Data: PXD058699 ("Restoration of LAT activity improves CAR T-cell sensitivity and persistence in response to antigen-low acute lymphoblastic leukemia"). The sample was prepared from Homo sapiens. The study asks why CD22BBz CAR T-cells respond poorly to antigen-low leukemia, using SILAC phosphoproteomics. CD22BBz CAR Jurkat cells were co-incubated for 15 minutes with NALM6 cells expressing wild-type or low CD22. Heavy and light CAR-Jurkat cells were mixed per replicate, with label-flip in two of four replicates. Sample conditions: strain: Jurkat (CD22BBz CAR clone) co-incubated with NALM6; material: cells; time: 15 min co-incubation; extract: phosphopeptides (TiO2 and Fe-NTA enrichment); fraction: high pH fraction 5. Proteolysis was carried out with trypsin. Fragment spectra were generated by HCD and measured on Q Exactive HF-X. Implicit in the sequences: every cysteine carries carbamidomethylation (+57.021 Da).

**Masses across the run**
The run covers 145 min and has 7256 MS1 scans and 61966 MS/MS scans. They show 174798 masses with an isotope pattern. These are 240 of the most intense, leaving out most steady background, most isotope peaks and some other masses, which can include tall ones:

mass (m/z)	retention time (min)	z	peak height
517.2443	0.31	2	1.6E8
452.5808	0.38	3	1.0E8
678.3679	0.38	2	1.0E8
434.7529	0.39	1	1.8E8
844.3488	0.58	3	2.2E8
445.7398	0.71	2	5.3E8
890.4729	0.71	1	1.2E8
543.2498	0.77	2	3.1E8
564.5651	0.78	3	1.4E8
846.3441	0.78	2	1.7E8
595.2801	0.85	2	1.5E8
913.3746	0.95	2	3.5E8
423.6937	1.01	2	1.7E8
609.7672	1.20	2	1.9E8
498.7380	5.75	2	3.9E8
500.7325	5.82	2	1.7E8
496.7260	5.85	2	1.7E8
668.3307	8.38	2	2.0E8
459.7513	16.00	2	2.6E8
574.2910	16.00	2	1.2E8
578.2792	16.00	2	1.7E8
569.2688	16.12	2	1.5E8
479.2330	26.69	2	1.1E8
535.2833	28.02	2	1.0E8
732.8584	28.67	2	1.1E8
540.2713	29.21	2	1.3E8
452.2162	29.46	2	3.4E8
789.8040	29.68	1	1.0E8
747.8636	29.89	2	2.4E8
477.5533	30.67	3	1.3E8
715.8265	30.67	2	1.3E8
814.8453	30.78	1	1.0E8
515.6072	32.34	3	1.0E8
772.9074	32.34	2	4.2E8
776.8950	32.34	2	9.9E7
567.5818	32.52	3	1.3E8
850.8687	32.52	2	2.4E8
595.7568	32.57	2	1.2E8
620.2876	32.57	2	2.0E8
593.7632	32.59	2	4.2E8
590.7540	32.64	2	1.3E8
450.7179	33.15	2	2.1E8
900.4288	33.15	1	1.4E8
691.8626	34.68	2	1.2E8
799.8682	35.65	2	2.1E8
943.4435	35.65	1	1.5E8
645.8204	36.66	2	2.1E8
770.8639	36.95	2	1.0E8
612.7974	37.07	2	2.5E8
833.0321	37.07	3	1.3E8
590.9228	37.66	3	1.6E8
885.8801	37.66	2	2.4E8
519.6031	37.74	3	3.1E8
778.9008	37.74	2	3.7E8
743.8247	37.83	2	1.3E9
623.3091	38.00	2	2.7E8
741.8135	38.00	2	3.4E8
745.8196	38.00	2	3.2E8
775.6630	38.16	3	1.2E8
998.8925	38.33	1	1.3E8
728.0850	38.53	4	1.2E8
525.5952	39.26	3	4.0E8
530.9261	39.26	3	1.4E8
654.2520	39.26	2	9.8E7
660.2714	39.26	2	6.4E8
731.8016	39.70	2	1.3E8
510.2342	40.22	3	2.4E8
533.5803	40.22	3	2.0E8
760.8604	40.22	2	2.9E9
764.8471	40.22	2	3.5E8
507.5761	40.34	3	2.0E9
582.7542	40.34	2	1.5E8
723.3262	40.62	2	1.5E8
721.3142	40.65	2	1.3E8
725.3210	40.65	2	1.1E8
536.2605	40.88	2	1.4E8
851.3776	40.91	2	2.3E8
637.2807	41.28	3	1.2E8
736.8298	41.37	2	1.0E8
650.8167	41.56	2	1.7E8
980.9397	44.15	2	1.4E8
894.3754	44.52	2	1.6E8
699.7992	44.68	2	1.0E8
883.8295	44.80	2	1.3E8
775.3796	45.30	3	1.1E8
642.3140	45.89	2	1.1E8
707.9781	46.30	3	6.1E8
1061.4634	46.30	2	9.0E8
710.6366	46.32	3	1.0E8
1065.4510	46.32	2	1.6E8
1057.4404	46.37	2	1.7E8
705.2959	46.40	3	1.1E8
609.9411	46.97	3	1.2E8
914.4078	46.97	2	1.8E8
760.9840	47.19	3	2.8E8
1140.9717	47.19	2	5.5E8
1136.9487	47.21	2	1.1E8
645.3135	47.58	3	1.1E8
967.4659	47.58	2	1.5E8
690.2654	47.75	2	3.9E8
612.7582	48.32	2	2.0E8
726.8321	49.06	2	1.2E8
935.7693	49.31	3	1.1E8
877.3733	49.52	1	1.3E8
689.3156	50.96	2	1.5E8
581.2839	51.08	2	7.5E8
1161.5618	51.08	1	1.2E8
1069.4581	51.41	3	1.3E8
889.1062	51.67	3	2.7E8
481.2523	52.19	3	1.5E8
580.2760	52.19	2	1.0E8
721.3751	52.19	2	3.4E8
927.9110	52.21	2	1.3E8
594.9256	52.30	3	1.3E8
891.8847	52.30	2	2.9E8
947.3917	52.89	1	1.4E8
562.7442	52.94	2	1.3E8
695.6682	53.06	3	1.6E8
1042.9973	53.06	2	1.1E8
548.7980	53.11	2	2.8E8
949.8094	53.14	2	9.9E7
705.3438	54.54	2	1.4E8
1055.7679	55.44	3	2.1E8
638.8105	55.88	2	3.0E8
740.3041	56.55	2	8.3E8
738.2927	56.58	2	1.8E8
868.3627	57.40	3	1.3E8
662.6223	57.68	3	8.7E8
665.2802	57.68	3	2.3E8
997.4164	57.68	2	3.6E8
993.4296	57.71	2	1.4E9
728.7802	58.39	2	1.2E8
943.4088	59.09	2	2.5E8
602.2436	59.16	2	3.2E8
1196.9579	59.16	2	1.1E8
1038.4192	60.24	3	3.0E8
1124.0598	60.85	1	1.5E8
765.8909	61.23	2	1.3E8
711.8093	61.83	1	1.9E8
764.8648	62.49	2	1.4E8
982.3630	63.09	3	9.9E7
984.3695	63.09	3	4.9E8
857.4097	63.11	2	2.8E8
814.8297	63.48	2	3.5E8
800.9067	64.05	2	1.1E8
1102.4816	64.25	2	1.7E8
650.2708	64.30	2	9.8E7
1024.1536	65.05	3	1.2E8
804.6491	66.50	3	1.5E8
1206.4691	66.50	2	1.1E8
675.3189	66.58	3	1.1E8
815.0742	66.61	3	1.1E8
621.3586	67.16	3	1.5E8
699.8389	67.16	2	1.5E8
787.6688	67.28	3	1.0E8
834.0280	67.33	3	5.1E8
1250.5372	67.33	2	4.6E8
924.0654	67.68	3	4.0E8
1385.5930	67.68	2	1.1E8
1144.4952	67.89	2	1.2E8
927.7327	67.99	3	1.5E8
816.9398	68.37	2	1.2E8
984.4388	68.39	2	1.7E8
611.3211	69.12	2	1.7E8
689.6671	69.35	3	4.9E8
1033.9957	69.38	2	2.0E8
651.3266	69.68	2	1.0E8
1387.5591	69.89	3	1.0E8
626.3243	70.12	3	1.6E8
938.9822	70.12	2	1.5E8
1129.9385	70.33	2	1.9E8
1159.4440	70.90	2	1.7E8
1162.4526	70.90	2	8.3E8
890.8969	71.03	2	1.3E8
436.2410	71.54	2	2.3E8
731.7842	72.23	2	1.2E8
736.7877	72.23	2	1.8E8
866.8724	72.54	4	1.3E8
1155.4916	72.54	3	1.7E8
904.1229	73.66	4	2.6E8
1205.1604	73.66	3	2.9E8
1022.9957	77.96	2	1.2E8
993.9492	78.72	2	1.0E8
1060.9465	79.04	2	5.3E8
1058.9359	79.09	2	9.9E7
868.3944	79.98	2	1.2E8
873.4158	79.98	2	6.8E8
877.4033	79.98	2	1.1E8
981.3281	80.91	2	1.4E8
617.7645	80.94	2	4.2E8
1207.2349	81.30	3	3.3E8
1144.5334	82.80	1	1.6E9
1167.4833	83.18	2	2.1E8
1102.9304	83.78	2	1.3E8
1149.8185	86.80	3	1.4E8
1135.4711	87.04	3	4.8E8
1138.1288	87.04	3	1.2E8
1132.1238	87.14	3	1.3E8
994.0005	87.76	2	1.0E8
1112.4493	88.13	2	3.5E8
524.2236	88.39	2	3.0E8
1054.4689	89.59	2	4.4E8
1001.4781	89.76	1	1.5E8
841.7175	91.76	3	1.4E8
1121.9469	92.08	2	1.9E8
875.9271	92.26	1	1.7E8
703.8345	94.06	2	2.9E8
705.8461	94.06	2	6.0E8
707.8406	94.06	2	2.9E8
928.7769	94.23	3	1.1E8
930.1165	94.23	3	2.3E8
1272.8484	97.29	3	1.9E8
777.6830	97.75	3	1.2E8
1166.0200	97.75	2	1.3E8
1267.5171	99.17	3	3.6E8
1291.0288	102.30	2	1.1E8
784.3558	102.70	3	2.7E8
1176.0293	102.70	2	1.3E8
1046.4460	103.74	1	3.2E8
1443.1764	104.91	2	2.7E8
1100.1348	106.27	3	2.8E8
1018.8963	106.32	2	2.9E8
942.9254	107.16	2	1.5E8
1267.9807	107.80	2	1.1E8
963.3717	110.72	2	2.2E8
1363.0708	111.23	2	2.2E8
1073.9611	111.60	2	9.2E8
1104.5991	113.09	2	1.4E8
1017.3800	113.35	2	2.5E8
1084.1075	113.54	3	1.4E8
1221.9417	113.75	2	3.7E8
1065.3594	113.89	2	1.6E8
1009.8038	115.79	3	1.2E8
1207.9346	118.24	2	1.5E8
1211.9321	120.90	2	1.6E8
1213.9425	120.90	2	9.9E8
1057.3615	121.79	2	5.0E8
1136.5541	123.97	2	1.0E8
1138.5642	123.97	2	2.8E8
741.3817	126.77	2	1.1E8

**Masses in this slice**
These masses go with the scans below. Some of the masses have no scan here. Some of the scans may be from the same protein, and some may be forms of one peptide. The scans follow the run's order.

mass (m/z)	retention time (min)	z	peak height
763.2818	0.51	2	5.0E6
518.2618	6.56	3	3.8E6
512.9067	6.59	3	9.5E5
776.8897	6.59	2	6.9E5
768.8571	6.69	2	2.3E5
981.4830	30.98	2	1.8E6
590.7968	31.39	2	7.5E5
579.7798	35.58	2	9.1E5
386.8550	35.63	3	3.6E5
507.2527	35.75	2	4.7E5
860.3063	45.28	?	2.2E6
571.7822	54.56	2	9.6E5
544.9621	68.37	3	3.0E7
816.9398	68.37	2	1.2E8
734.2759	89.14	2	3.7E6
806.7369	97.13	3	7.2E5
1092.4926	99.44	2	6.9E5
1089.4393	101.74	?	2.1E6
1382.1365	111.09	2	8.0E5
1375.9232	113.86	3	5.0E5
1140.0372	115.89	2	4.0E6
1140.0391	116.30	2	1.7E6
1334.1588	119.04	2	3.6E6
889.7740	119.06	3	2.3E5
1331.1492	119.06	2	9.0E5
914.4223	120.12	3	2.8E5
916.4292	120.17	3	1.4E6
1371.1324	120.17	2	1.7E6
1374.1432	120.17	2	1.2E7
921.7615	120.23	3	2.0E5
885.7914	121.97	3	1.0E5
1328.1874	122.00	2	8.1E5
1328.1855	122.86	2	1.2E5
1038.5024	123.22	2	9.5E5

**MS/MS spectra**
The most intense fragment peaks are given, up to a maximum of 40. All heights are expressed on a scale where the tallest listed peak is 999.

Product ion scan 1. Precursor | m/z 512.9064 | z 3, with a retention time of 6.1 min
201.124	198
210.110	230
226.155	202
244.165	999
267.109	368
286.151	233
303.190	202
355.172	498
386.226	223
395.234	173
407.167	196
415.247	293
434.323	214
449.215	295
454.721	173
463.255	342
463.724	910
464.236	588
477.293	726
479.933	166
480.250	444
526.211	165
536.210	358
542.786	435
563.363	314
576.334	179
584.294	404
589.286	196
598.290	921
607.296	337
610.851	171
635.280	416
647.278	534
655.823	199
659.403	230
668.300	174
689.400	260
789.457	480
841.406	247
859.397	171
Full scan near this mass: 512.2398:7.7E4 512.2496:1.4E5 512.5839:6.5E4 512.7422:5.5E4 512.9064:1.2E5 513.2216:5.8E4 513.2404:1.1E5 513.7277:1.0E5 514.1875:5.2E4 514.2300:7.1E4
Annotated peaks:
226.155	y2-H2O+
244.165	y2+
286.151	b2+
355.172	b3-H3PO4+
386.226	y6++
480.250	precursor-H3PO4+++
526.211	b8++
542.786	y9++
598.290	b10-H3PO4++
647.278	b10++
668.300	b6-H3PO4+
Candidates, best first:
- RES[Phospho]PSEERLEPK	0.90

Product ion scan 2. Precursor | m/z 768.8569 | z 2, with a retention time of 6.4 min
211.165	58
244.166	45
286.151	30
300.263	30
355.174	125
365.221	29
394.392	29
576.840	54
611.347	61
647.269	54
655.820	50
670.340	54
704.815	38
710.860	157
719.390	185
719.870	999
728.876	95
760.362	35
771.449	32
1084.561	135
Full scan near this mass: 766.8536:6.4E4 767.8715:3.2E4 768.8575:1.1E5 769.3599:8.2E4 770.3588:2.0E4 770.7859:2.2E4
The same neutral mass as scan 1, at another charge and at about the same time. Recurring here: scan 1's b2+, b10++ and y2+.
Annotated peaks:
244.166	y2+
286.151	b2+
355.174	b3-H3PO4+
647.269	b10++
719.870	precursor-H3PO4++
1084.561	y9+
Candidates, best first:
- RES[Phospho]PSEERLEPK	0.90

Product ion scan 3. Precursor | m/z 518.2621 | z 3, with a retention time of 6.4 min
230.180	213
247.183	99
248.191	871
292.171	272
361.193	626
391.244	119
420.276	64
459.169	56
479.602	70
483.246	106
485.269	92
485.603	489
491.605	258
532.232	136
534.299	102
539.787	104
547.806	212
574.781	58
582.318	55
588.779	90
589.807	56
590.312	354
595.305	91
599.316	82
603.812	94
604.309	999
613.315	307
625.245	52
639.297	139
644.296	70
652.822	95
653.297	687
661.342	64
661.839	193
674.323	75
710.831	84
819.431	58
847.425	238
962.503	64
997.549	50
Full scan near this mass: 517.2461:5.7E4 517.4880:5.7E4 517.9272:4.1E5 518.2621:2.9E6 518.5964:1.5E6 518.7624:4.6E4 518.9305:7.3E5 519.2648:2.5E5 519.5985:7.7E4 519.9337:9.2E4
Annotated peaks:
230.180	y2-H2O+
248.191	y2+
292.171	b2+
361.193	b3-H3PO4+
391.244	y6++
459.169	b3+
483.246	b8-H3PO4++
485.603	precursor-H3PO4+++
532.232	b8++
534.299	internal EER[Label:13C(6)]L
539.787	b9-H3PO4++
547.806	y9++
582.318	y10-H3PO4++
588.779	b9++
604.309	b10-H3PO4++
625.245	b5-H2O+
644.296	b10-H2O++
653.297	b10++
674.323	b6-H3PO4+
997.549	y8+
Candidates, best first:
- R[Label:13C(6)]ES[Phospho]PSEER[Label:13C(6)]LEPK[Label:2H(4)]	0.99

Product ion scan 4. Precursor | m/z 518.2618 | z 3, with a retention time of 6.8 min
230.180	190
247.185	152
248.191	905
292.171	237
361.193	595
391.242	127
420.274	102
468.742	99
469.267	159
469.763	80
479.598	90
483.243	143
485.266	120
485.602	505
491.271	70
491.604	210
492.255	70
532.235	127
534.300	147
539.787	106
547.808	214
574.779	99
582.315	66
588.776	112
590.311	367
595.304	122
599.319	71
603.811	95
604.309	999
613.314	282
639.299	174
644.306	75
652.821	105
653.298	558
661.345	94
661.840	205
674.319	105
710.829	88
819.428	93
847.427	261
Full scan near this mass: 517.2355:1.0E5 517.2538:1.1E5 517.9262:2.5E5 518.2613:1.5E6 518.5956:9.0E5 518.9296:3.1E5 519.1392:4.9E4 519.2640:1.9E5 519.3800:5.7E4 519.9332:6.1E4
The same precursor as scan 3 and at about the same time. Shared peaks include that scan's b2+, b8++, b9++, b10++, y2+, y6++ and y9++.
Annotated peaks:
230.180	y2-H2O+
248.191	y2+
292.171	b2+
361.193	b3-H3PO4+
391.242	y6++
483.243	b8-H3PO4++
485.602	precursor-H3PO4+++
532.235	b8++
534.300	internal EER[Label:13C(6)]L
539.787	b9-H3PO4++
547.808	y9++
582.315	y10-H3PO4++
588.776	b9++
604.309	b10-H3PO4++
653.298	b10++
674.319	b6-H3PO4+
Candidates, best first:
- R[Label:13C(6)]ES[Phospho]PSEER[Label:13C(6)]LEPK[Label:2H(4)]	0.99

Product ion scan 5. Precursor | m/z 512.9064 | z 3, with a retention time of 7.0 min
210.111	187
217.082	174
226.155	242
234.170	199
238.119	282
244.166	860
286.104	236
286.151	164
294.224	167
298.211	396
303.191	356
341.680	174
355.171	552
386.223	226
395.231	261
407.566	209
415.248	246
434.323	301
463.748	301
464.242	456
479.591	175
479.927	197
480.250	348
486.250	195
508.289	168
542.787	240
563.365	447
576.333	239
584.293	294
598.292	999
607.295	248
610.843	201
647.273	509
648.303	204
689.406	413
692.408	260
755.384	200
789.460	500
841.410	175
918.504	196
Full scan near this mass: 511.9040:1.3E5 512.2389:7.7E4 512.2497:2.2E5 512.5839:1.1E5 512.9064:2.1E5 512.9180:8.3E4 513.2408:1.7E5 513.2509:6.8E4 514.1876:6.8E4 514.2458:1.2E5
Same precursor as scan 1. Recurring here: that scan's b2+, b10++, y2+, y6++ and y9++.
Annotated peaks:
226.155	y2-H2O+
244.166	y2+
286.151	b2+
355.171	b3-H3PO4+
386.223	y6++
480.250	precursor-H3PO4+++
542.787	y9++
598.292	b10-H3PO4++
647.273	b10++
Candidates, best first:
- RES[Phospho]PSEERLEPK	0.90

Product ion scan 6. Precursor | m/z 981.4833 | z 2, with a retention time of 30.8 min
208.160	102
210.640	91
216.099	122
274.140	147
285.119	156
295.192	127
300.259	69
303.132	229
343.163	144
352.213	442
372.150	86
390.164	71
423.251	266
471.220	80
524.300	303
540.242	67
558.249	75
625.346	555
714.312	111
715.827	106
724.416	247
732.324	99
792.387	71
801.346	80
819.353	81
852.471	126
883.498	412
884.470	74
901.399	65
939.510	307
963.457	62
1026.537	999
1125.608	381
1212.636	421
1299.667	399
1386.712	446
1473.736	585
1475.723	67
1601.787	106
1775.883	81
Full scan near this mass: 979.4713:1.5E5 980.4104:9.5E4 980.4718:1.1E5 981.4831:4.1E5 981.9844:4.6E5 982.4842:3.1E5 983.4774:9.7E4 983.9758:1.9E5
Annotated peaks:
208.160	y2+
216.099	internal SQ
274.140	b3+
285.119	internal SSQ-H2O
295.192	y3+
303.132	internal SSQ
343.163	b4-H2O+
352.213	y4+
390.164	internal SSQS
423.251	y5+
471.220	b5-H2O+
524.300	y6+
558.249	b6-H2O+
625.346	y7+
724.416	y8+
732.324	b8-H2O+
792.387	y17-H2O++
819.353	b9-H2O+
852.471	y9+
939.510	y10+
1026.537	y11+
1125.608	y12+
1212.636	y13+
1299.667	y14+
1386.712	y15+
1473.736	y16+
1601.787	y17+
Candidates, best first:
- SVSSQSSSSVSSQVTTAGSGK[Label:2H(4)]	0.99

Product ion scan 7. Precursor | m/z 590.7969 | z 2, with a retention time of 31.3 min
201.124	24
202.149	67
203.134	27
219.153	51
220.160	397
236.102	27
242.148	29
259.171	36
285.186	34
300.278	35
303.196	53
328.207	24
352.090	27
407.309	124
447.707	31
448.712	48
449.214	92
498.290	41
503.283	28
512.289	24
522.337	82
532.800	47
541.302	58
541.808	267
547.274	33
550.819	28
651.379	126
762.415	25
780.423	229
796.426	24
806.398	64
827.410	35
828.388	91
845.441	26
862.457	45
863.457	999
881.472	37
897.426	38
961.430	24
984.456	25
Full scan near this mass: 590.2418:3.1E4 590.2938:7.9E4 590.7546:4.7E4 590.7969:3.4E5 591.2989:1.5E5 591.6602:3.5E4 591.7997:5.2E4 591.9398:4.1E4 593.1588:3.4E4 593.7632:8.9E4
Annotated peaks:
202.149	b2-H2O+
203.134	b2-NH3+
220.160	b2+
303.196	b3-H3PO4+
407.309	y3+
498.290	y8-H3PO4++
522.337	y4+
541.808	precursor-H3PO4++
651.379	y5+
762.415	y6-H2O+
780.423	y6+
863.457	y7-H3PO4+
961.430	y7+
Candidates, best first:
- SK[Label:2H(4)]T[Phospho]EEDILR[Label:13C(6)]	0.98

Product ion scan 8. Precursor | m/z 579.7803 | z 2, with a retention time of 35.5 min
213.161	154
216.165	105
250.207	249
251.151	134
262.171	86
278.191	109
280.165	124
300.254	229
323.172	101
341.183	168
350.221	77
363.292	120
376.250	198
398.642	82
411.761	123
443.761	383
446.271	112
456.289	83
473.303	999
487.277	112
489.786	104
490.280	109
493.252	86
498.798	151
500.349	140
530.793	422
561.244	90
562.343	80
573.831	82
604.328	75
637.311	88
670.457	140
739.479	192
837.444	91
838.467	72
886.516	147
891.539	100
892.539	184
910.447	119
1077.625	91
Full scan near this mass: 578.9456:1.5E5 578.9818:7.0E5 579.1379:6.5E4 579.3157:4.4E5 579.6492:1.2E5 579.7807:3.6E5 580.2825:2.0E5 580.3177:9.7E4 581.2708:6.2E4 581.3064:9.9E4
Annotated peaks:
250.207	y2+
350.221	internal HLV
363.292	y3+
398.642	b7++
443.761	y8-H3PO4++
487.277	y9-H3PO4++
500.349	y4+
530.793	precursor-H3PO4++
561.244	b6-H3PO4+
670.457	y6+
739.479	y7-H3PO4+
837.444	y7+
886.516	y8-H3PO4+
910.447	b9-H3PO4+
Candidates, best first:
- SSM[Oxidation]S[Phospho]GLHLVK[Label:2H(4)]	0.99

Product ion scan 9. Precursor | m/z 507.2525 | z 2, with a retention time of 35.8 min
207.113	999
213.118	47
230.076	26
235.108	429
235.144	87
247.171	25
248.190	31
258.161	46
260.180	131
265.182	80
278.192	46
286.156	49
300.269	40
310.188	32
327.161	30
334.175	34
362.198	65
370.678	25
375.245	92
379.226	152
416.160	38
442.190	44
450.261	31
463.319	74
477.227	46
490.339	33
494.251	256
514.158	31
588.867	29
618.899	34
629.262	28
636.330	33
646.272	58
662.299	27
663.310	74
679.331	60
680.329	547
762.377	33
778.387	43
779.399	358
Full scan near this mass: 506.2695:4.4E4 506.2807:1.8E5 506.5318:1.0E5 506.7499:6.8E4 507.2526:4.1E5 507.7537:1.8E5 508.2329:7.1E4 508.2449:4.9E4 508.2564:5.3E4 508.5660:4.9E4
Annotated peaks:
207.113	a2+
230.076	internal DN
235.108	b2+
247.171	y2-H2O+
258.161	internal VW-CO
265.182	y2+
286.156	internal VW
334.175	b3+
362.198	y3-NH3+
379.226	y3+
416.160	internal WDN
477.227	y4-NH3+
494.251	y4+
663.310	y5-NH3+
680.329	y5+
762.377	y6-NH3+
779.399	y6+
Candidates, best first:
- AYVWDNNK[Label:2H(4)]	0.99

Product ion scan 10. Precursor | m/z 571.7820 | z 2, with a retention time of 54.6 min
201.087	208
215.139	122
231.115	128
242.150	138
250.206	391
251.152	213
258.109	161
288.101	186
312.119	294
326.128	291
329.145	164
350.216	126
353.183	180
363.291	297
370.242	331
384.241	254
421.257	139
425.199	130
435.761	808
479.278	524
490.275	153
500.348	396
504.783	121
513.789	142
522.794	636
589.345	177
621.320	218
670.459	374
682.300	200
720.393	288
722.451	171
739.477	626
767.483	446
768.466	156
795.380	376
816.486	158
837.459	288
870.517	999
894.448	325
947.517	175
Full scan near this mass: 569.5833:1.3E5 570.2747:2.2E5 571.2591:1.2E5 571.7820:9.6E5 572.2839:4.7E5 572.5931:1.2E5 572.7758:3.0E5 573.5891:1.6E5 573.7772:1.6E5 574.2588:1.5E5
Against scan 8, this peptide measures about 16.00 Da lighter. The peaks in common include scan 8's y2+, y3+, y4+, y6+ and y7+.
Annotated peaks:
250.206	y2+
251.152	internal LH
288.101	b3-H2O+
350.216	internal HLV
363.291	y3+
370.242	y7-H3PO4++
421.257	internal GLHL
435.761	y8-H3PO4++
479.278	y9-H3PO4++
500.348	y4+
522.794	precursor-H3PO4++
670.459	y6+
682.300	b7-H3PO4+
739.477	y7-H3PO4+
795.380	b8-H3PO4+
837.459	y7+
870.517	y8-H3PO4+
894.448	b9-H3PO4+
Candidates, best first:
- SSMS[Phospho]GLHLVK[Label:2H(4)]	0.99

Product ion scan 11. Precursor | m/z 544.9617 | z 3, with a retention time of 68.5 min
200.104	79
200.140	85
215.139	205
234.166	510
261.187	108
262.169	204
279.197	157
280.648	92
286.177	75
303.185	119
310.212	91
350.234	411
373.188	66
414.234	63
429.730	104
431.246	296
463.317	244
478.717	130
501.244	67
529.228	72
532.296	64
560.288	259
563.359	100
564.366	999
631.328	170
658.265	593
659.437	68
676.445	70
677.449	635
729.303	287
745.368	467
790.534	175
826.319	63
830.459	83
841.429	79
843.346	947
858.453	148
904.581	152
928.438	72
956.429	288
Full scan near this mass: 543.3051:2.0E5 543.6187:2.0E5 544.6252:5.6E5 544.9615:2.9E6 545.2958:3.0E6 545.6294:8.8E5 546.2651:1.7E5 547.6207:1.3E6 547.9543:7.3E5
Annotated peaks:
200.104	internal AQ
215.139	internal LT
234.166	b2+
261.187	y2-H2O+
262.169	y2-NH3+
279.197	y2+
280.648	b5-H3PO4++
286.177	internal TLA
303.185	b3-H3PO4+
350.234	y3+
373.188	b7-H3PO4++
414.234	internal TLAQ
429.730	b8-H3PO4++
431.246	b4-H3PO4+
463.317	y4+
478.717	b8++
529.228	b4+
560.288	b5-H3PO4+
564.366	y5+
631.328	b6-H3PO4+
658.265	b5+
659.437	y6-H2O+
677.449	y6+
729.303	b6+
745.368	b7-H3PO4+
790.534	y7+
826.319	b7-NH3+
843.346	b7+
858.453	b8-H3PO4+
904.581	y8+
928.438	a8+
956.429	b8+
Candidates, best first:
- R[Label:13C(6)]AS[Phospho]QEANLLTLAQK[Label:2H(4)]	0.99

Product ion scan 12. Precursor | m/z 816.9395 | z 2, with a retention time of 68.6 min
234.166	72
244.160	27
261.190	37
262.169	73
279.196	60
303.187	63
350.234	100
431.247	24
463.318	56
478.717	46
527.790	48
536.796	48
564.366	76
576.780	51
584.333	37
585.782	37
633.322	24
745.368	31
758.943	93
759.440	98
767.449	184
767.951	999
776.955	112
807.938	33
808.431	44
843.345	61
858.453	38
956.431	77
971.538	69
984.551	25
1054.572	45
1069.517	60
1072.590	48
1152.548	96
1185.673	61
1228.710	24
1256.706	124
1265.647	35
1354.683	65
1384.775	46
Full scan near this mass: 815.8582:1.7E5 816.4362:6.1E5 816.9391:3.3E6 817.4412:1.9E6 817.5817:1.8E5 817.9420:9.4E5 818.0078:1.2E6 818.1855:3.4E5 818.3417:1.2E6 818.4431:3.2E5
Same neutral mass as scan 11, in a different charge state and at about the same time. Recurring here: that scan's b2+, b7+, b8+, b8++, y2+, y3+, y4+ and y5+.
Annotated peaks:
234.166	b2+
262.169	y2-NH3+
279.196	y2+
303.187	b3-H3PO4+
350.234	y3+
431.247	b4-H3PO4+
463.318	y4+
478.717	b8++
536.796	b10-H3PO4++
564.366	y5+
576.780	b10-H2O++
585.782	b10++
633.322	b11-H2O++
745.368	b7-H3PO4+
767.951	precursor-H3PO4++
807.938	precursor-H2O++
808.431	precursor-NH3++
843.345	b7+
858.453	b8-H3PO4+
956.431	b8+
971.538	b9-H3PO4+
1069.517	b9+
1072.590	b10-H3PO4+
1152.548	b10-H2O+
1185.673	b11-H3PO4+
1256.706	b12-H3PO4+
1354.683	b12+
1384.775	b13-H3PO4+
Candidates, best first:
- R[Label:13C(6)]AS[Phospho]QEANLLTLAQK[Label:2H(4)]	0.99

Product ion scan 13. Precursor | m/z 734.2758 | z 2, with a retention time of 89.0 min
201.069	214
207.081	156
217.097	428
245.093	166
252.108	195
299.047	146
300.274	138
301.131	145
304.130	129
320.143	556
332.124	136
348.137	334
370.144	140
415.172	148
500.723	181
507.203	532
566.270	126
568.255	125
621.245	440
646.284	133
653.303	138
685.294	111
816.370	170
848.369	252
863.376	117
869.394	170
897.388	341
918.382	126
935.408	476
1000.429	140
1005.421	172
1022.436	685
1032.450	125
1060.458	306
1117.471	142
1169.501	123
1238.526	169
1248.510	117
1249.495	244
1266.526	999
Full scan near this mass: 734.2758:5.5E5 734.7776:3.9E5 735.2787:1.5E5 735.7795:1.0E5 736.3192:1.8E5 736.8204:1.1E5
Annotated peaks:
201.069	b2-H3PO4+
207.081	y2+
252.108	internal NH
299.047	b2+
301.131	internal HY
348.137	b3-H3PO4+
370.144	y3+
415.172	internal NHY
500.723	b9-H3PO4++
507.203	y4+
621.245	y5+
685.294	precursor-H3PO4++
848.369	y7+
863.376	b8-H3PO4+
918.382	y8-NH3+
935.408	y8+
1000.429	b9-H3PO4+
1005.421	y9-NH3+
1022.436	y9+
1169.501	y10+
1238.526	y11-H3PO4+
Candidates, best first:
- MS[Phospho]FSSNLNHYGM	0.99

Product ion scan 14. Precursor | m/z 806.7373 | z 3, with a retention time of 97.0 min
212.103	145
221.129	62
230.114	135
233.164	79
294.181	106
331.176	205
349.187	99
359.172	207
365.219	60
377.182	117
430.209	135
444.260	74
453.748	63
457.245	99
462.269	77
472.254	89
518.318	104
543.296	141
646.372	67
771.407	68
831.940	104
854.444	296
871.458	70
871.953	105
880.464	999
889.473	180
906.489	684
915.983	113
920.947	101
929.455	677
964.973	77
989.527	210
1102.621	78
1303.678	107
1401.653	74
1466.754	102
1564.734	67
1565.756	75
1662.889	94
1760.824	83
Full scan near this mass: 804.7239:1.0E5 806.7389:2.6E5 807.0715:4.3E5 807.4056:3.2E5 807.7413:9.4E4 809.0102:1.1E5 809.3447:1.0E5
Annotated peaks:
212.103	b3-H2O+
230.114	b3+
294.181	internal PPV
349.187	a4+
359.172	b4-H2O+
365.219	internal APPV
377.182	b4+
453.748	y7++
457.245	internal PPVY
472.254	b5-H2O+
518.318	y4+
543.296	b6-H2O+
646.372	y5+
831.940	y14-H3PO4++
880.464	y15-H3PO4++
906.489	y7+
915.983	y16-H3PO4++
920.947	y15-NH3++
929.455	y15++
964.973	y16++
989.527	y8-H3PO4+
1303.678	y11-H3PO4+
1401.653	y11+
1466.754	y12-H3PO4+
1564.734	y12+
Candidates, best first:
- AGTFIAPPVYSNIT[Phospho]PYQSHLR[Label:13C(6)]	0.98

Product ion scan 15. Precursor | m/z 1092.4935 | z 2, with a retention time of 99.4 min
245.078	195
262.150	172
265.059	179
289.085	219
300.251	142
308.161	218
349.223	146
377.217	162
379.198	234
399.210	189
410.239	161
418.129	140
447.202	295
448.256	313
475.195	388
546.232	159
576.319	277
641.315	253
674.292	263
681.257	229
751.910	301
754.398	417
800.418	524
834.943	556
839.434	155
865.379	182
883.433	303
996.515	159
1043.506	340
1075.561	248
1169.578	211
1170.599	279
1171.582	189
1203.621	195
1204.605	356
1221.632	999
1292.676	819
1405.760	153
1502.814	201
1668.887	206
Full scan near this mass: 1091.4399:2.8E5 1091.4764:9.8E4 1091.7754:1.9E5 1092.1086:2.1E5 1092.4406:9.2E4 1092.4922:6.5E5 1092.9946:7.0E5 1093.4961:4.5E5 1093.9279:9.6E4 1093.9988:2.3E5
Annotated peaks:
245.078	internal DE
262.150	y2+
265.059	internal PS[Phospho]
289.085	b2+
399.210	y3+
410.239	internal PLAQ
418.129	b3+
475.195	internal PS[Phospho]PL
546.232	internal PS[Phospho]PLA
641.315	y5+
674.292	internal PS[Phospho]PLAQ
681.257	b6-H3PO4+
751.910	y13++
754.398	y6+
834.943	y15-H3PO4++
865.379	b8-H3PO4+
883.433	y7+
996.515	y8+
1043.506	precursor-H3PO4++
1075.561	y9-H2O+
1203.621	y10-H2O+
1204.605	y10-NH3+
1221.632	y10+
1292.676	y11+
1405.760	y12+
1502.814	y13+
1668.887	y15-H3PO4+
Candidates, best first:
- [Acetyl]-MDEPS[Phospho]PLAQPLELNQHSR	0.99

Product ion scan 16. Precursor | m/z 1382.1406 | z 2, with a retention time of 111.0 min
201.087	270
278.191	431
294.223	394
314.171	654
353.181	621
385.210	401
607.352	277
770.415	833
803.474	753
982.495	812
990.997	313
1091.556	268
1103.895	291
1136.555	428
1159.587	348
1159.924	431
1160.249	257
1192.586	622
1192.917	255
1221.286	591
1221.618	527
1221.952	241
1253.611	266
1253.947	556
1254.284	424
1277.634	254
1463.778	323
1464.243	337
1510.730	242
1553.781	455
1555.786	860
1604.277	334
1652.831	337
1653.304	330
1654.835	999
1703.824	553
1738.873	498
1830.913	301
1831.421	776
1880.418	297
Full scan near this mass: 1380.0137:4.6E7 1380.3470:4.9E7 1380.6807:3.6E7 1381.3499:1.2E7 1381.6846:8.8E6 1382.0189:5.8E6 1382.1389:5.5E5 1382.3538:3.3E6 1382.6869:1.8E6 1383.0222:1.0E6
Annotated peaks:
278.191	y2+
607.352	y5+
803.474	y7+
982.495	y18-NH3++
990.997	y18++
1091.556	b11-H3PO4+
1510.730	y14-CH4SO+
Candidates, best first:
- T[Phospho]NSAEVTPPVLSVM[Oxidation]GEAT[Phospho]PVSIEPR[Label:13C(6)]	0.35
- TNSAEVT[Phospho]PPVLSVM[Oxidation]GEAT[Phospho]PVSIEPR[Label:13C(6)]	0.10
- TNS[Phospho]AEVTPPVLSVM[Oxidation]GEAT[Phospho]PVSIEPR[Label:13C(6)]	0.05
The site of the modification is ambiguous.

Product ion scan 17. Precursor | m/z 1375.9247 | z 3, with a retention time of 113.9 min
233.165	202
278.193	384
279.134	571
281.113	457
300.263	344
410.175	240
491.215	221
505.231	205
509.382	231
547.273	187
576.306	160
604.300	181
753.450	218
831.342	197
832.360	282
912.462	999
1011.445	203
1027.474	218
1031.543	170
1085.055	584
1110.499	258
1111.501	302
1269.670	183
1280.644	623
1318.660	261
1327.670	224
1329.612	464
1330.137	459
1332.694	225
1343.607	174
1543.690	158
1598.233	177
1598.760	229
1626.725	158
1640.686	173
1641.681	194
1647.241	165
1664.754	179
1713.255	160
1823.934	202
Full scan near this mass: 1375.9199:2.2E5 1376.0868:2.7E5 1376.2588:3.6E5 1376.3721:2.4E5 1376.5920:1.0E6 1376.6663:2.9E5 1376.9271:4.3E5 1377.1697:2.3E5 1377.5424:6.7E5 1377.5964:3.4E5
Annotated peaks:
233.165	a2+
278.193	y2+
491.215	internal FDEV
505.231	b4+
509.382	y4+
576.306	a5+
604.300	b5+
753.450	y6+
912.462	y16++
1031.543	y8+
1085.055	y19++
1280.644	y23-H3PO4++
1329.612	y23++
1332.694	y11+
1647.241	y29-H3PO4++
1823.934	y16+
Candidates, best first:
- IFDEVMGCFSDS[Phospho]PPQS[Phospho]PTFPEAGHTSLYDEDK[Label:2H(4)]VPR[Label:13C(6)]	0.70
- IFDEVMGCFS[Phospho]DSPPQS[Phospho]PTFPEAGHTSLYDEDK[Label:2H(4)]VPR[Label:13C(6)]	0.20
The site of the modification is ambiguous.

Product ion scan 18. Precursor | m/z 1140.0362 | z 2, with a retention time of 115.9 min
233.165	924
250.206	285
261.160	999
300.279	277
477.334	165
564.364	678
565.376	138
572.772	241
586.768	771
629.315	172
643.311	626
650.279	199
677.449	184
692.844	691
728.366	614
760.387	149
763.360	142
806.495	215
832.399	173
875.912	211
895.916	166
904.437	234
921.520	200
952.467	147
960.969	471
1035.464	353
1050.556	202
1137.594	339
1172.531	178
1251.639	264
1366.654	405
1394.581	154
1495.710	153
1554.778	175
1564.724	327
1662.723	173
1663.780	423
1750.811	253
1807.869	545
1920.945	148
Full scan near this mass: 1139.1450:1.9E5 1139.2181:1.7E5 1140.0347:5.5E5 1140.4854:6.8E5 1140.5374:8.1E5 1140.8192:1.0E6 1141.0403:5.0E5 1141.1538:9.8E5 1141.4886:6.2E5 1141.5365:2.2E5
Annotated peaks:
233.165	a2+
250.206	y2+
261.160	b2+
477.334	y4+
564.364	y5+
677.449	y6+
806.495	y7+
832.399	y15-H3PO4++
875.912	y16-H3PO4++
904.437	y17-H3PO4++
921.520	y8+
960.969	y18-H3PO4++
1050.556	y9+
1137.594	y10+
1251.639	y11+
1366.654	y12+
1495.710	y13+
1564.724	y14-H3PO4+
1662.723	y14+
1663.780	y15-H3PO4+
1750.811	y16-H3PO4+
1807.869	y17-H3PO4+
1920.945	y18-H3PO4+
Candidates, best first:
- FIIGSVS[Phospho]EDNSEDEISNLVK[Label:2H(4)]	0.95
- FIIGS[Phospho]VSEDNSEDEISNLVK[Label:2H(4)]	0.05
The site of the modification is ambiguous.

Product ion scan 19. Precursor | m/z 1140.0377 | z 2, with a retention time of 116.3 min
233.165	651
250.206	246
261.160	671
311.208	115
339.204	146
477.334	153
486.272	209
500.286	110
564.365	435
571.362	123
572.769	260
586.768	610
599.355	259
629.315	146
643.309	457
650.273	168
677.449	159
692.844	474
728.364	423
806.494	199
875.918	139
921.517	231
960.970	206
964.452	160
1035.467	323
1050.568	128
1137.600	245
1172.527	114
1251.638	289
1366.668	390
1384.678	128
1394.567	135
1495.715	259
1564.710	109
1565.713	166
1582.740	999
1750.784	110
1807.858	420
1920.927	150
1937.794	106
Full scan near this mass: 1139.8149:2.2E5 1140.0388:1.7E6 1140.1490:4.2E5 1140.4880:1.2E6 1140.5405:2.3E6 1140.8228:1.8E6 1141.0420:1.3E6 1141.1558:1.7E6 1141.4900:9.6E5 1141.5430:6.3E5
The same precursor as scan 18 and at about the same time. A modification may sit on another residue here, which would move the fragments between the two sites. Recurring here: that scan's y6+, y7+, y8+, y9+, y10+, y11+, y12+ and y13+.
Annotated peaks:
233.165	a2+
250.206	y2+
261.160	b2+
477.334	y4+
500.286	b5-H3PO4+
564.365	y5+
599.355	b6-H3PO4+
677.449	y6+
806.494	y7+
875.918	y16-H3PO4++
921.517	y8+
960.970	y18-H3PO4++
1050.568	y9+
1137.600	y10+
1251.638	y11+
1366.668	y12+
1495.715	y13+
1565.713	y14-NH3+
1582.740	y14+
1807.858	y17-H3PO4+
1920.927	y18-H3PO4+
Candidates, best first:
- FIIGS[Phospho]VSEDNSEDEISNLVK[Label:2H(4)]	0.99

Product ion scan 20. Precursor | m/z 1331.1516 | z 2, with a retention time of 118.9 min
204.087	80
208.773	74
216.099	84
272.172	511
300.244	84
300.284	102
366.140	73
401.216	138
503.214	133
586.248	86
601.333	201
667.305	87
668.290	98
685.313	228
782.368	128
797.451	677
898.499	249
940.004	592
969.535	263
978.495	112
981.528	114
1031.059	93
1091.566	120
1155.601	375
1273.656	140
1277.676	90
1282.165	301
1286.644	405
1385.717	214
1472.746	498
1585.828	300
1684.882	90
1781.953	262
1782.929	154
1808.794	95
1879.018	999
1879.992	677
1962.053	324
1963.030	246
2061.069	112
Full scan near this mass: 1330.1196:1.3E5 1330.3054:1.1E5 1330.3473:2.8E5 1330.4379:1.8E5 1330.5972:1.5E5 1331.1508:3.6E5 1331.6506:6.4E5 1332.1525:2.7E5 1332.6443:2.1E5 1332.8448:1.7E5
Annotated peaks:
216.099	b2+
272.172	y2+
401.216	y3+
503.214	b5+
601.333	y5+
685.313	b7-H3PO4+
782.368	b8-H3PO4+
797.451	y7+
898.499	y8+
940.004	y18++
969.535	y9+
978.495	b10-H3PO4+
981.528	y19-H3PO4++
1031.059	y20-H3PO4++
1091.566	b11-H3PO4+
1155.601	y11+
1277.676	b13-H3PO4+
1282.165	precursor-H3PO4++
1286.644	y12+
1385.717	y13+
1472.746	y14+
1585.828	y15+
1684.882	y16+
1781.953	y17+
1879.018	y18+
1962.053	y19-H3PO4+
Candidates, best first:
- TNSAEVT[Phospho]PPVLSVMGEATPVSIEPR	0.98

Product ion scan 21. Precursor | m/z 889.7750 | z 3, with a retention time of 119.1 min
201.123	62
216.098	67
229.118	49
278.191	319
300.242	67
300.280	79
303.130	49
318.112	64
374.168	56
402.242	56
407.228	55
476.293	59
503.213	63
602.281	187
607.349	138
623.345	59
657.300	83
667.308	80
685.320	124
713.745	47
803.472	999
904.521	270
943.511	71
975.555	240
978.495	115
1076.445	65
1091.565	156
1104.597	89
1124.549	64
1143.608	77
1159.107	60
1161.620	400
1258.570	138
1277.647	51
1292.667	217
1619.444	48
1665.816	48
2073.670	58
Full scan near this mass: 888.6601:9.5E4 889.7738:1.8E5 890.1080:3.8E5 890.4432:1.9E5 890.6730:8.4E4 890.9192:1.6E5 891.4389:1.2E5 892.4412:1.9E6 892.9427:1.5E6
Relative to scan 20, this peptide measures about 6.01 Da heavier. Recurring here: that scan's b2+ and b5+. Moved by the same mass: scan 20's y2+ to 278.191, y3+ to 407.228, y5+ to 607.349, y7+ to 803.472, y8+ to 904.521.
Annotated peaks:
201.123	internal LS
216.098	b2+
229.118	internal EV
278.191	y2+
303.130	b3+
318.112	internal MGE
374.168	b4+
402.242	y7++
407.228	y3+
503.213	b5+
602.281	b6+
607.349	y5+
685.320	b7-H3PO4+
803.472	y7+
904.521	y8+
975.555	y9+
978.495	b10-H3PO4+
1091.565	b11-H3PO4+
1104.597	y10+
1143.608	y11-H2O+
1161.620	y11+
1258.570	b12-H2O+
1292.667	y12+
1665.816	b17-H3PO4+
Candidates, best first:
- TNSAEVT[Phospho]PPVLSVMGEATPVSIEPR[Label:13C(6)]	0.98

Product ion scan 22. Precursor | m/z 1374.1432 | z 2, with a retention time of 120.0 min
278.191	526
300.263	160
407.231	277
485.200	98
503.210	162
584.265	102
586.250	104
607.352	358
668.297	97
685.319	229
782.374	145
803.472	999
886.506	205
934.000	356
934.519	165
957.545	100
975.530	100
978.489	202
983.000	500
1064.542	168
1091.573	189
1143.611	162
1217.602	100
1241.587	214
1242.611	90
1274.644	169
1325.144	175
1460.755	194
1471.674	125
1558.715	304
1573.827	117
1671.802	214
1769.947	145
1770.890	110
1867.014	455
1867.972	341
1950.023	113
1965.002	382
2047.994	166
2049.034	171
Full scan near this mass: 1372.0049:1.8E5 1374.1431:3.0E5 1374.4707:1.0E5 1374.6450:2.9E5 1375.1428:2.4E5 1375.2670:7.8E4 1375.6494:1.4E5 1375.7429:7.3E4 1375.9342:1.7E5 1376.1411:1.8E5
Against scan 21, this peptide measures about 79.97 Da heavier. The peaks in common include that scan's b5+, y2+, y3+, y5+ and y7+. Moved by the same mass: that scan's y11+ to 1241.587.
Annotated peaks:
278.191	y2+
407.231	y3+
485.200	b5-H2O+
503.210	b5+
584.265	b6-H2O+
607.352	y5+
685.319	b7-H3PO4+
782.374	b8-H3PO4+
803.472	y7+
886.506	y8-H3PO4+
934.000	y18-H3PO4++
957.545	y9-H3PO4+
978.489	b10-H3PO4+
983.000	y18++
1091.573	b11-H3PO4+
1143.611	y11-H3PO4+
1217.602	y23-H3PO4++
1241.587	y11+
1274.644	y12-H3PO4+
1325.144	precursor-H3PO4++
1460.755	y14-H3PO4+
1471.674	y13+
1558.715	y14+
1573.827	y15-H3PO4+
1671.802	y15+
1769.947	y17-H3PO4+
1770.890	y16+
1867.014	y18-H3PO4+
1965.002	y18+
2047.994	y19-H3PO4+
Candidates, best first:
- TNSAEVT[Phospho]PPVLSVMGEAT[Phospho]PVSIEPR[Label:13C(6)]	0.80
- TNS[Phospho]AEVTPPVLSVMGEAT[Phospho]PVSIEPR[Label:13C(6)]	0.15
The site of the modification is ambiguous.

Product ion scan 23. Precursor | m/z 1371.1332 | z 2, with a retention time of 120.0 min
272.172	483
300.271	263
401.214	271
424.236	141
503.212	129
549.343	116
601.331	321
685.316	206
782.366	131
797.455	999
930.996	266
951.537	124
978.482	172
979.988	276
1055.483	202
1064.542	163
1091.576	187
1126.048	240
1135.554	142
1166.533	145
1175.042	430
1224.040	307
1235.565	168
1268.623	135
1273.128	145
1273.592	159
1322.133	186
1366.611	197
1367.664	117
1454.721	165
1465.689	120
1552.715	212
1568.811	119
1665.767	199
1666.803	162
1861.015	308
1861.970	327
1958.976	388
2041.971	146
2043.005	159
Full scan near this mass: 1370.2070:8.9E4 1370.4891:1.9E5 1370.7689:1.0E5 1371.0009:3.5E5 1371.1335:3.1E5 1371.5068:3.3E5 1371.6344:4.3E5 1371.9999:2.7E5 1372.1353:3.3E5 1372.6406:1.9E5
Relative to scan 20, this peptide measures about 79.96 Da heavier. Shared peaks include scan 20's b5+, y2+, y3+, y5+ and y7+. Shifted by that mass: scan 20's y8+ to 978.482, y11+ to 1235.565, y12+ to 1366.611, y13+ to 1465.689, y14+ to 1552.715.
Annotated peaks:
272.172	y2+
401.214	y3+
503.212	b5+
601.331	y5+
685.316	b7-H3PO4+
782.366	b8-H3PO4+
797.455	y7+
930.996	y18-H3PO4++
951.537	y9-H3PO4+
978.482	y8+
979.988	y18++
1091.576	b11-H3PO4+
1135.554	y21-H3PO4++
1235.565	y11+
1268.623	y12-H3PO4+
1322.133	precursor-H3PO4++
1366.611	y12+
1454.721	y14-H3PO4+
1465.689	y13+
1552.715	y14+
1861.015	y18-H3PO4+
1958.976	y18+
Candidates, best first:
- TNSAEVT[Phospho]PPVLSVMGEAT[Phospho]PVSIEPR	0.70
- TNS[Phospho]AEVTPPVLSVMGEAT[Phospho]PVSIEPR	0.15
- T[Phospho]NSAEVTPPVLSVMGEAT[Phospho]PVSIEPR	0.10
The site of the modification is ambiguous.

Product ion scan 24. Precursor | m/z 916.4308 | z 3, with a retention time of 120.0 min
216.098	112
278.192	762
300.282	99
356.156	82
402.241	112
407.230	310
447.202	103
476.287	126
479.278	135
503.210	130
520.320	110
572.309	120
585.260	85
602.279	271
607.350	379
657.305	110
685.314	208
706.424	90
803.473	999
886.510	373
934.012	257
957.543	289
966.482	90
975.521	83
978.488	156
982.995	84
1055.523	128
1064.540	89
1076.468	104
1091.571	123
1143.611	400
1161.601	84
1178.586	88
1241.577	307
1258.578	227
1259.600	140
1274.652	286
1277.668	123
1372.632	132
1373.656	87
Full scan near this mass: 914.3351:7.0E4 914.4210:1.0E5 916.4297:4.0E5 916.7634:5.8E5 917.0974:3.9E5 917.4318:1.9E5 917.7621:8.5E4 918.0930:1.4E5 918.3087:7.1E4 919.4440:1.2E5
Against scan 21, the neutral mass is about 79.97 Da heavier. Recurring here: that scan's b2+, b5+, b6+, y2+, y3+, y5+, y7+ and y7++. Shifted by that mass: that scan's y9+ to 1055.523, y11+ to 1241.577, y12+ to 1372.632.
Annotated peaks:
216.098	b2+
278.192	y2+
356.156	b4-H2O+
402.241	y7++
407.230	y3+
479.278	y9-H3PO4++
503.210	b5+
520.320	y4+
572.309	y11-H3PO4++
602.279	b6+
607.350	y5+
685.314	b7-H3PO4+
706.424	y6+
803.473	y7+
886.510	y8-H3PO4+
934.012	y18-H3PO4++
957.543	y9-H3PO4+
966.482	y8-H2O+
978.488	b10-H3PO4+
982.995	y18++
1055.523	y9+
1076.468	b10+
1091.571	b11-H3PO4+
1143.611	y11-H3PO4+
1241.577	y11+
1258.578	b12-H2O+
1274.652	y12-H3PO4+
1277.668	b13-H3PO4+
1372.632	y12+
Candidates, best first:
- TNSAEVT[Phospho]PPVLSVMGEAT[Phospho]PVSIEPR[Label:13C(6)]	0.99

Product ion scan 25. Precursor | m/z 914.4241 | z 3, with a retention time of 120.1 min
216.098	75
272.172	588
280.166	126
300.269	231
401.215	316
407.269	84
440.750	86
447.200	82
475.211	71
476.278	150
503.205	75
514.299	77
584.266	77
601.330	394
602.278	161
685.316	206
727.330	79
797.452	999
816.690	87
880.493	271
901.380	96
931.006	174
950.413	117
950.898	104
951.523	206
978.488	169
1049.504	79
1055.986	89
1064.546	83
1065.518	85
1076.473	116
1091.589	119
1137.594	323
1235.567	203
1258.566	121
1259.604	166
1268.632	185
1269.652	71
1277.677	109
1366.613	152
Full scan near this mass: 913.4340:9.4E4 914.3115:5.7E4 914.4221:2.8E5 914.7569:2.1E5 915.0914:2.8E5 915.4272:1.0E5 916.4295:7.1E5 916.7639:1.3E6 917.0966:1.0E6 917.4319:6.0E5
Against scan 20, this peptide measures about 79.96 Da heavier. Shared peaks include that scan's b2+, b5+, y2+, y3+, y5+ and y7+. Shifted by that mass: that scan's y9+ to 1049.504, y11+ to 1235.567, y12+ to 1366.613.
Annotated peaks:
216.098	b2+
272.172	y2+
401.215	y3+
440.750	y8-H3PO4++
475.211	a5+
503.205	b5+
514.299	y4+
584.266	b6-H2O+
601.330	y5+
602.278	b6+
685.316	b7-H3PO4+
797.452	y7+
880.493	y8-H3PO4+
931.006	y18-H3PO4++
951.523	y9-H3PO4+
978.488	b10-H3PO4+
1049.504	y9+
1076.473	b10+
1137.594	y11-H3PO4+
1235.567	y11+
1258.566	b12-H2O+
1268.632	y12-H3PO4+
1277.677	b13-H3PO4+
1366.613	y12+
Candidates, best first:
- TNSAEVT[Phospho]PPVLSVMGEAT[Phospho]PVSIEPR	0.95

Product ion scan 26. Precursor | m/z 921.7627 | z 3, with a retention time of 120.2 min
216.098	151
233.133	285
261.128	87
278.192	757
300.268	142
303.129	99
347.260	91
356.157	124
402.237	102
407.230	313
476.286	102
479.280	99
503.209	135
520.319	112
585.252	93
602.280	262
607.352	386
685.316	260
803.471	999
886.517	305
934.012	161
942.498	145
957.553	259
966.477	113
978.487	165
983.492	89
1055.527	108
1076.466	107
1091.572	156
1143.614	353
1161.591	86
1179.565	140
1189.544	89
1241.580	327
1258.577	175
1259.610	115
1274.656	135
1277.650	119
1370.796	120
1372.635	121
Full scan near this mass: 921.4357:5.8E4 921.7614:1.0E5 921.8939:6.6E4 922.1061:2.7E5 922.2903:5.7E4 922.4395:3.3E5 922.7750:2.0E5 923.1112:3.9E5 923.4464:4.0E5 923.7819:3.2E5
Compared with scan 24, this peptide measures about 16.00 Da heavier. Recurring here: that scan's y2+, y3+, y4+, y5+, y7+, y7++, y9+ and y11+.
Annotated peaks:
216.098	b2+
278.192	y2+
303.129	b3+
356.157	b4-H2O+
402.237	y7++
407.230	y3+
479.280	y9-H3PO4++
503.209	b5+
520.319	y4+
585.252	b6-NH3+
602.280	b6+
607.352	y5+
685.316	b7-H3PO4+
803.471	y7+
886.517	y8-H3PO4+
957.553	y9-H3PO4+
966.477	y8-H2O+
978.487	b10-H3PO4+
1055.527	y9+
1076.466	b10+
1091.572	b11-H3PO4+
1143.614	y11-H3PO4+
1189.544	b11+
1241.580	y11+
1258.577	b12-H2O+
Candidates, best first:
- TNSAEVT[Phospho]PPVLSVM[Oxidation]GEAT[Phospho]PVSIEPR[Label:13C(6)]	0.99

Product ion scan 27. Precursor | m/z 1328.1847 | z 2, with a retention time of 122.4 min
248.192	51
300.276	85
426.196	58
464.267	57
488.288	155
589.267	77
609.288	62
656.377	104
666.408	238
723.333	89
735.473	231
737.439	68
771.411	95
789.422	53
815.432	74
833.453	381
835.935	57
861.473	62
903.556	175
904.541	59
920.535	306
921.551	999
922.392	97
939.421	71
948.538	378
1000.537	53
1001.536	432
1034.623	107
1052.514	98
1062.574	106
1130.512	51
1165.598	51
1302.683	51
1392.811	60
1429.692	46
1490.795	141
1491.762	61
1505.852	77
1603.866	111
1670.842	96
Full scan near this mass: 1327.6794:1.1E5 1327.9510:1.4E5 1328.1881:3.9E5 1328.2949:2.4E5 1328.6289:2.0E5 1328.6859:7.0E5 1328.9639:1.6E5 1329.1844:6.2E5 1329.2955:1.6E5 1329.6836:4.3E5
Annotated peaks:
248.192	y2+
426.196	b5-H2O+
589.267	b6-H2O+
735.473	y7-H3PO4+
815.432	y7-H2O+
833.453	y7+
903.556	y9-H3PO4+
922.392	b9-NH3+
939.421	b9+
1001.536	y9+
1052.514	b10+
1165.598	b11+
1302.683	y12+
1392.811	y14-H3PO4+
1490.795	y14+
1603.866	y15+
Candidates, best first:
- EGSGLYFNAIISTSTIPAPPPIT[Phospho]PK[Label:2H(4)]	0.90

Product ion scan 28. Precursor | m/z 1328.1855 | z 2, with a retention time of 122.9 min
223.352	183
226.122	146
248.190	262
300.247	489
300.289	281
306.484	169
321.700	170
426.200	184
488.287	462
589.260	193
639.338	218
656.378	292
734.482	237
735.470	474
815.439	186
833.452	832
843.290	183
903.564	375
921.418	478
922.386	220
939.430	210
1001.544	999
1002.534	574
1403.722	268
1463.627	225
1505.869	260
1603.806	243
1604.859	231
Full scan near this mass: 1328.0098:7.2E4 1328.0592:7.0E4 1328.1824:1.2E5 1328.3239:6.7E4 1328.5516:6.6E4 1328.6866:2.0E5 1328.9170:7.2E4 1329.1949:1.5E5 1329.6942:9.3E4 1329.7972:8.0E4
The same precursor as scan 27 and at about the same time. The peaks in common include that scan's b9+, y2+, y7+ and y9+.
Annotated peaks:
248.190	y2+
426.200	b5-H2O+
589.260	b6-H2O+
639.338	y5+
735.470	y7-H3PO4+
815.439	y7-H2O+
833.452	y7+
903.564	y9-H3PO4+
921.418	b9-H2O+
922.386	b9-NH3+
939.430	b9+
1001.544	y9+
1403.722	y13+
1505.869	y15-H3PO4+
Candidates, best first:
- EGSGLYFNAIISTSTIPAPPPIT[Phospho]PK[Label:2H(4)]	0.90

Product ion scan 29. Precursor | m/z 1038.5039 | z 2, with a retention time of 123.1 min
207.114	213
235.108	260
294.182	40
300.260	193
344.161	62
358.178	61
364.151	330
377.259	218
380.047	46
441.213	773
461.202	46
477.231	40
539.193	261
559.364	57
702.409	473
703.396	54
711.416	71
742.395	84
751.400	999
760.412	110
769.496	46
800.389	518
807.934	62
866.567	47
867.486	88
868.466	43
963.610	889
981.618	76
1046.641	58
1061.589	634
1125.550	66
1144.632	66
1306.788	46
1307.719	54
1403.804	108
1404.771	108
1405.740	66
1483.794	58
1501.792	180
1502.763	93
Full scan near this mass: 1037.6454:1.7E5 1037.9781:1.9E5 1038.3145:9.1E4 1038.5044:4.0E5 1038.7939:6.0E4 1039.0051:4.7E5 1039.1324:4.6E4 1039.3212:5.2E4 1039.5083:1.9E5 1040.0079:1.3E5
Annotated peaks:
207.114	a2+
235.108	b2+
358.178	internal PPY
364.151	b3+
377.259	y3+
477.231	b4+
539.193	internal PPYT[Phospho]
559.364	y5-H3PO4+
751.400	y13-H3PO4++
769.496	y7-H3PO4+
800.389	y13++
807.934	y14-H3PO4++
866.567	y8-H3PO4+
867.486	y7+
963.610	y9-H3PO4+
1061.589	y9+
1144.632	y10-H3PO4+
1501.792	y13-H3PO4+
Candidates, best first:
- SFELPPYT[Phospho]PPPILS[Phospho]PVR[Label:13C(6)]	0.98

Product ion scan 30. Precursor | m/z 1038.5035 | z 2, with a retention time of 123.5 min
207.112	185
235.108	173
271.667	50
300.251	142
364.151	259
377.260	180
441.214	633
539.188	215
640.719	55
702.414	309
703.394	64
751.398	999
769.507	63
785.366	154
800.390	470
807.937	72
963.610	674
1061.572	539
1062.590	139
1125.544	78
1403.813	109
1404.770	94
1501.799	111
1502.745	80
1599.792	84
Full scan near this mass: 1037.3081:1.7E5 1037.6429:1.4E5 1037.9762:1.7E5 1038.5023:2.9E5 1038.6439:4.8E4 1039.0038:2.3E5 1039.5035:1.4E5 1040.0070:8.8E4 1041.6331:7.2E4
Same precursor as scan 29 and at about the same time. The peaks in common include scan 29's b2+, b3+, y3+, y9+ and y13++.
Annotated peaks:
207.112	a2+
235.108	b2+
364.151	b3+
377.260	y3+
539.188	internal PPYT[Phospho]
751.398	y13-H3PO4++
769.507	y7-H3PO4+
800.390	y13++
807.937	y14-H3PO4++
963.610	y9-H3PO4+
1061.572	y9+
1501.799	y13-H3PO4+
1502.745	y12+
1599.792	y13+
Candidates, best first:
- SFELPPYT[Phospho]PPPILS[Phospho]PVR[Label:13C(6)]	0.85
- SFELPPY[Phospho]TPPPILS[Phospho]PVR[Label:13C(6)]	0.05
The site of the modification is ambiguous.

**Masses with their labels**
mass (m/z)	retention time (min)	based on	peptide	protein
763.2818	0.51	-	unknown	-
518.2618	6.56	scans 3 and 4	R[Label:13C(6)]ES[Phospho]PSEER[Label:13C(6)]LEPK[Label:2H(4)]	MIDEAS
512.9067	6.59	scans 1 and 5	RES[Phospho]PSEERLEPK	MIDEAS
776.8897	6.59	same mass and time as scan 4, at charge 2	R[Label:13C(6)]ES[Phospho]PSEER[Label:13C(6)]LEPK[Label:2H(4)]	MIDEAS
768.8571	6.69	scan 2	RES[Phospho]PSEERLEPK	MIDEAS
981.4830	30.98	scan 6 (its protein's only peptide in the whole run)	SVSSQSSSSVSSQVTTAGSGK[Label:2H(4)]	CDKN2AIP (rests on one peptide)
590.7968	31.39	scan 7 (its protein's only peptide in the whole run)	SK[Label:2H(4)]T[Phospho]EEDILR[Label:13C(6)]	AP1AR (rests on one peptide)
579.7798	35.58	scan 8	SSM[Oxidation]S[Phospho]GLHLVK[Label:2H(4)]	ACACA
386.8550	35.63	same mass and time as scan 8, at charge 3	SSM[Oxidation]S[Phospho]GLHLVK[Label:2H(4)]	ACACA
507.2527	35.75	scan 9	AYVWDNNK[Label:2H(4)]	ACACA
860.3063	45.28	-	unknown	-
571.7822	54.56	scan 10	SSMS[Phospho]GLHLVK[Label:2H(4)]	ACACA
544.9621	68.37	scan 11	R[Label:13C(6)]AS[Phospho]QEANLLTLAQK[Label:2H(4)]	MIDEAS
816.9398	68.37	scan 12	R[Label:13C(6)]AS[Phospho]QEANLLTLAQK[Label:2H(4)]	MIDEAS
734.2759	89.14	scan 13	MS[Phospho]FSSNLNHYGM	ACACA
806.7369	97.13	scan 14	AGTFIAPPVYSNIT[Phospho]PYQSHLR[Label:13C(6)]	MIDEAS
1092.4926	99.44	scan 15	[Acetyl]-MDEPS[Phospho]PLAQPLELNQHSR	ACACA
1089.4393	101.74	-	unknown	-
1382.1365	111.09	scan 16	T[Phospho]NSAEVTPPVLSVM[Oxidation]GEAT[Phospho]PVSIEPR[Label:13C(6)] (only a guess)	MIDEAS, if the peptide is right
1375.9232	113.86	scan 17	IFDEVMGCFSDS[Phospho]PPQS[Phospho]PTFPEAGHTSLYDEDK[Label:2H(4)]VPR[Label:13C(6)] (site uncertain)	ACACA
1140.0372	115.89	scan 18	FIIGSVS[Phospho]EDNSEDEISNLVK[Label:2H(4)] (site uncertain)	ACACA
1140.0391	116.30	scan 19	FIIGS[Phospho]VSEDNSEDEISNLVK[Label:2H(4)]	ACACA
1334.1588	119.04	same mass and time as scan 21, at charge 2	TNSAEVT[Phospho]PPVLSVMGEATPVSIEPR[Label:13C(6)]	MIDEAS
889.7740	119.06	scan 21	TNSAEVT[Phospho]PPVLSVMGEATPVSIEPR[Label:13C(6)]	MIDEAS
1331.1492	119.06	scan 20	TNSAEVT[Phospho]PPVLSVMGEATPVSIEPR	MIDEAS
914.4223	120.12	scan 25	TNSAEVT[Phospho]PPVLSVMGEAT[Phospho]PVSIEPR	MIDEAS
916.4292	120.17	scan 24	TNSAEVT[Phospho]PPVLSVMGEAT[Phospho]PVSIEPR[Label:13C(6)]	MIDEAS
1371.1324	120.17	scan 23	TNSAEVT[Phospho]PPVLSVMGEAT[Phospho]PVSIEPR (site uncertain)	MIDEAS
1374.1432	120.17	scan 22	TNSAEVT[Phospho]PPVLSVMGEAT[Phospho]PVSIEPR[Label:13C(6)] (site uncertain)	MIDEAS
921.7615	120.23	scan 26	TNSAEVT[Phospho]PPVLSVM[Oxidation]GEAT[Phospho]PVSIEPR[Label:13C(6)]	MIDEAS
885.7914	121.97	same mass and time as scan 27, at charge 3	EGSGLYFNAIISTSTIPAPPPIT[Phospho]PK[Label:2H(4)]	MIDEAS
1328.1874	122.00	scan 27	EGSGLYFNAIISTSTIPAPPPIT[Phospho]PK[Label:2H(4)]	MIDEAS
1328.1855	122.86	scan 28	EGSGLYFNAIISTSTIPAPPPIT[Phospho]PK[Label:2H(4)]	MIDEAS
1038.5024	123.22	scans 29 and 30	SFELPPYT[Phospho]PPPILS[Phospho]PVR[Label:13C(6)]	MIDEAS

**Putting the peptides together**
- Scans 1, 2, 3, 4, 5, 11, 12, 14, 20, 21, 22, 23, 24, 25, 26, 27, 28, 29 and 30: 6 peptides of Mitotic deacetylase-associated SANT domain protein (MIDEAS, Q6PJG2). These scans cover residues 459-472, 615-635, 648-689, 698-722 and 921-932 of its 1045 residues. Scan 16 may belong here too.
- Scans 8, 9, 10, 13, 15, 17, 18 and 19: 6 peptides of Acetyl-CoA carboxylase 1 (ACACA, Q13085). These scans cover residues 1-38, 77-86, 1200-1211, 1248-1282 and 2261-2268 of its 2346 residues.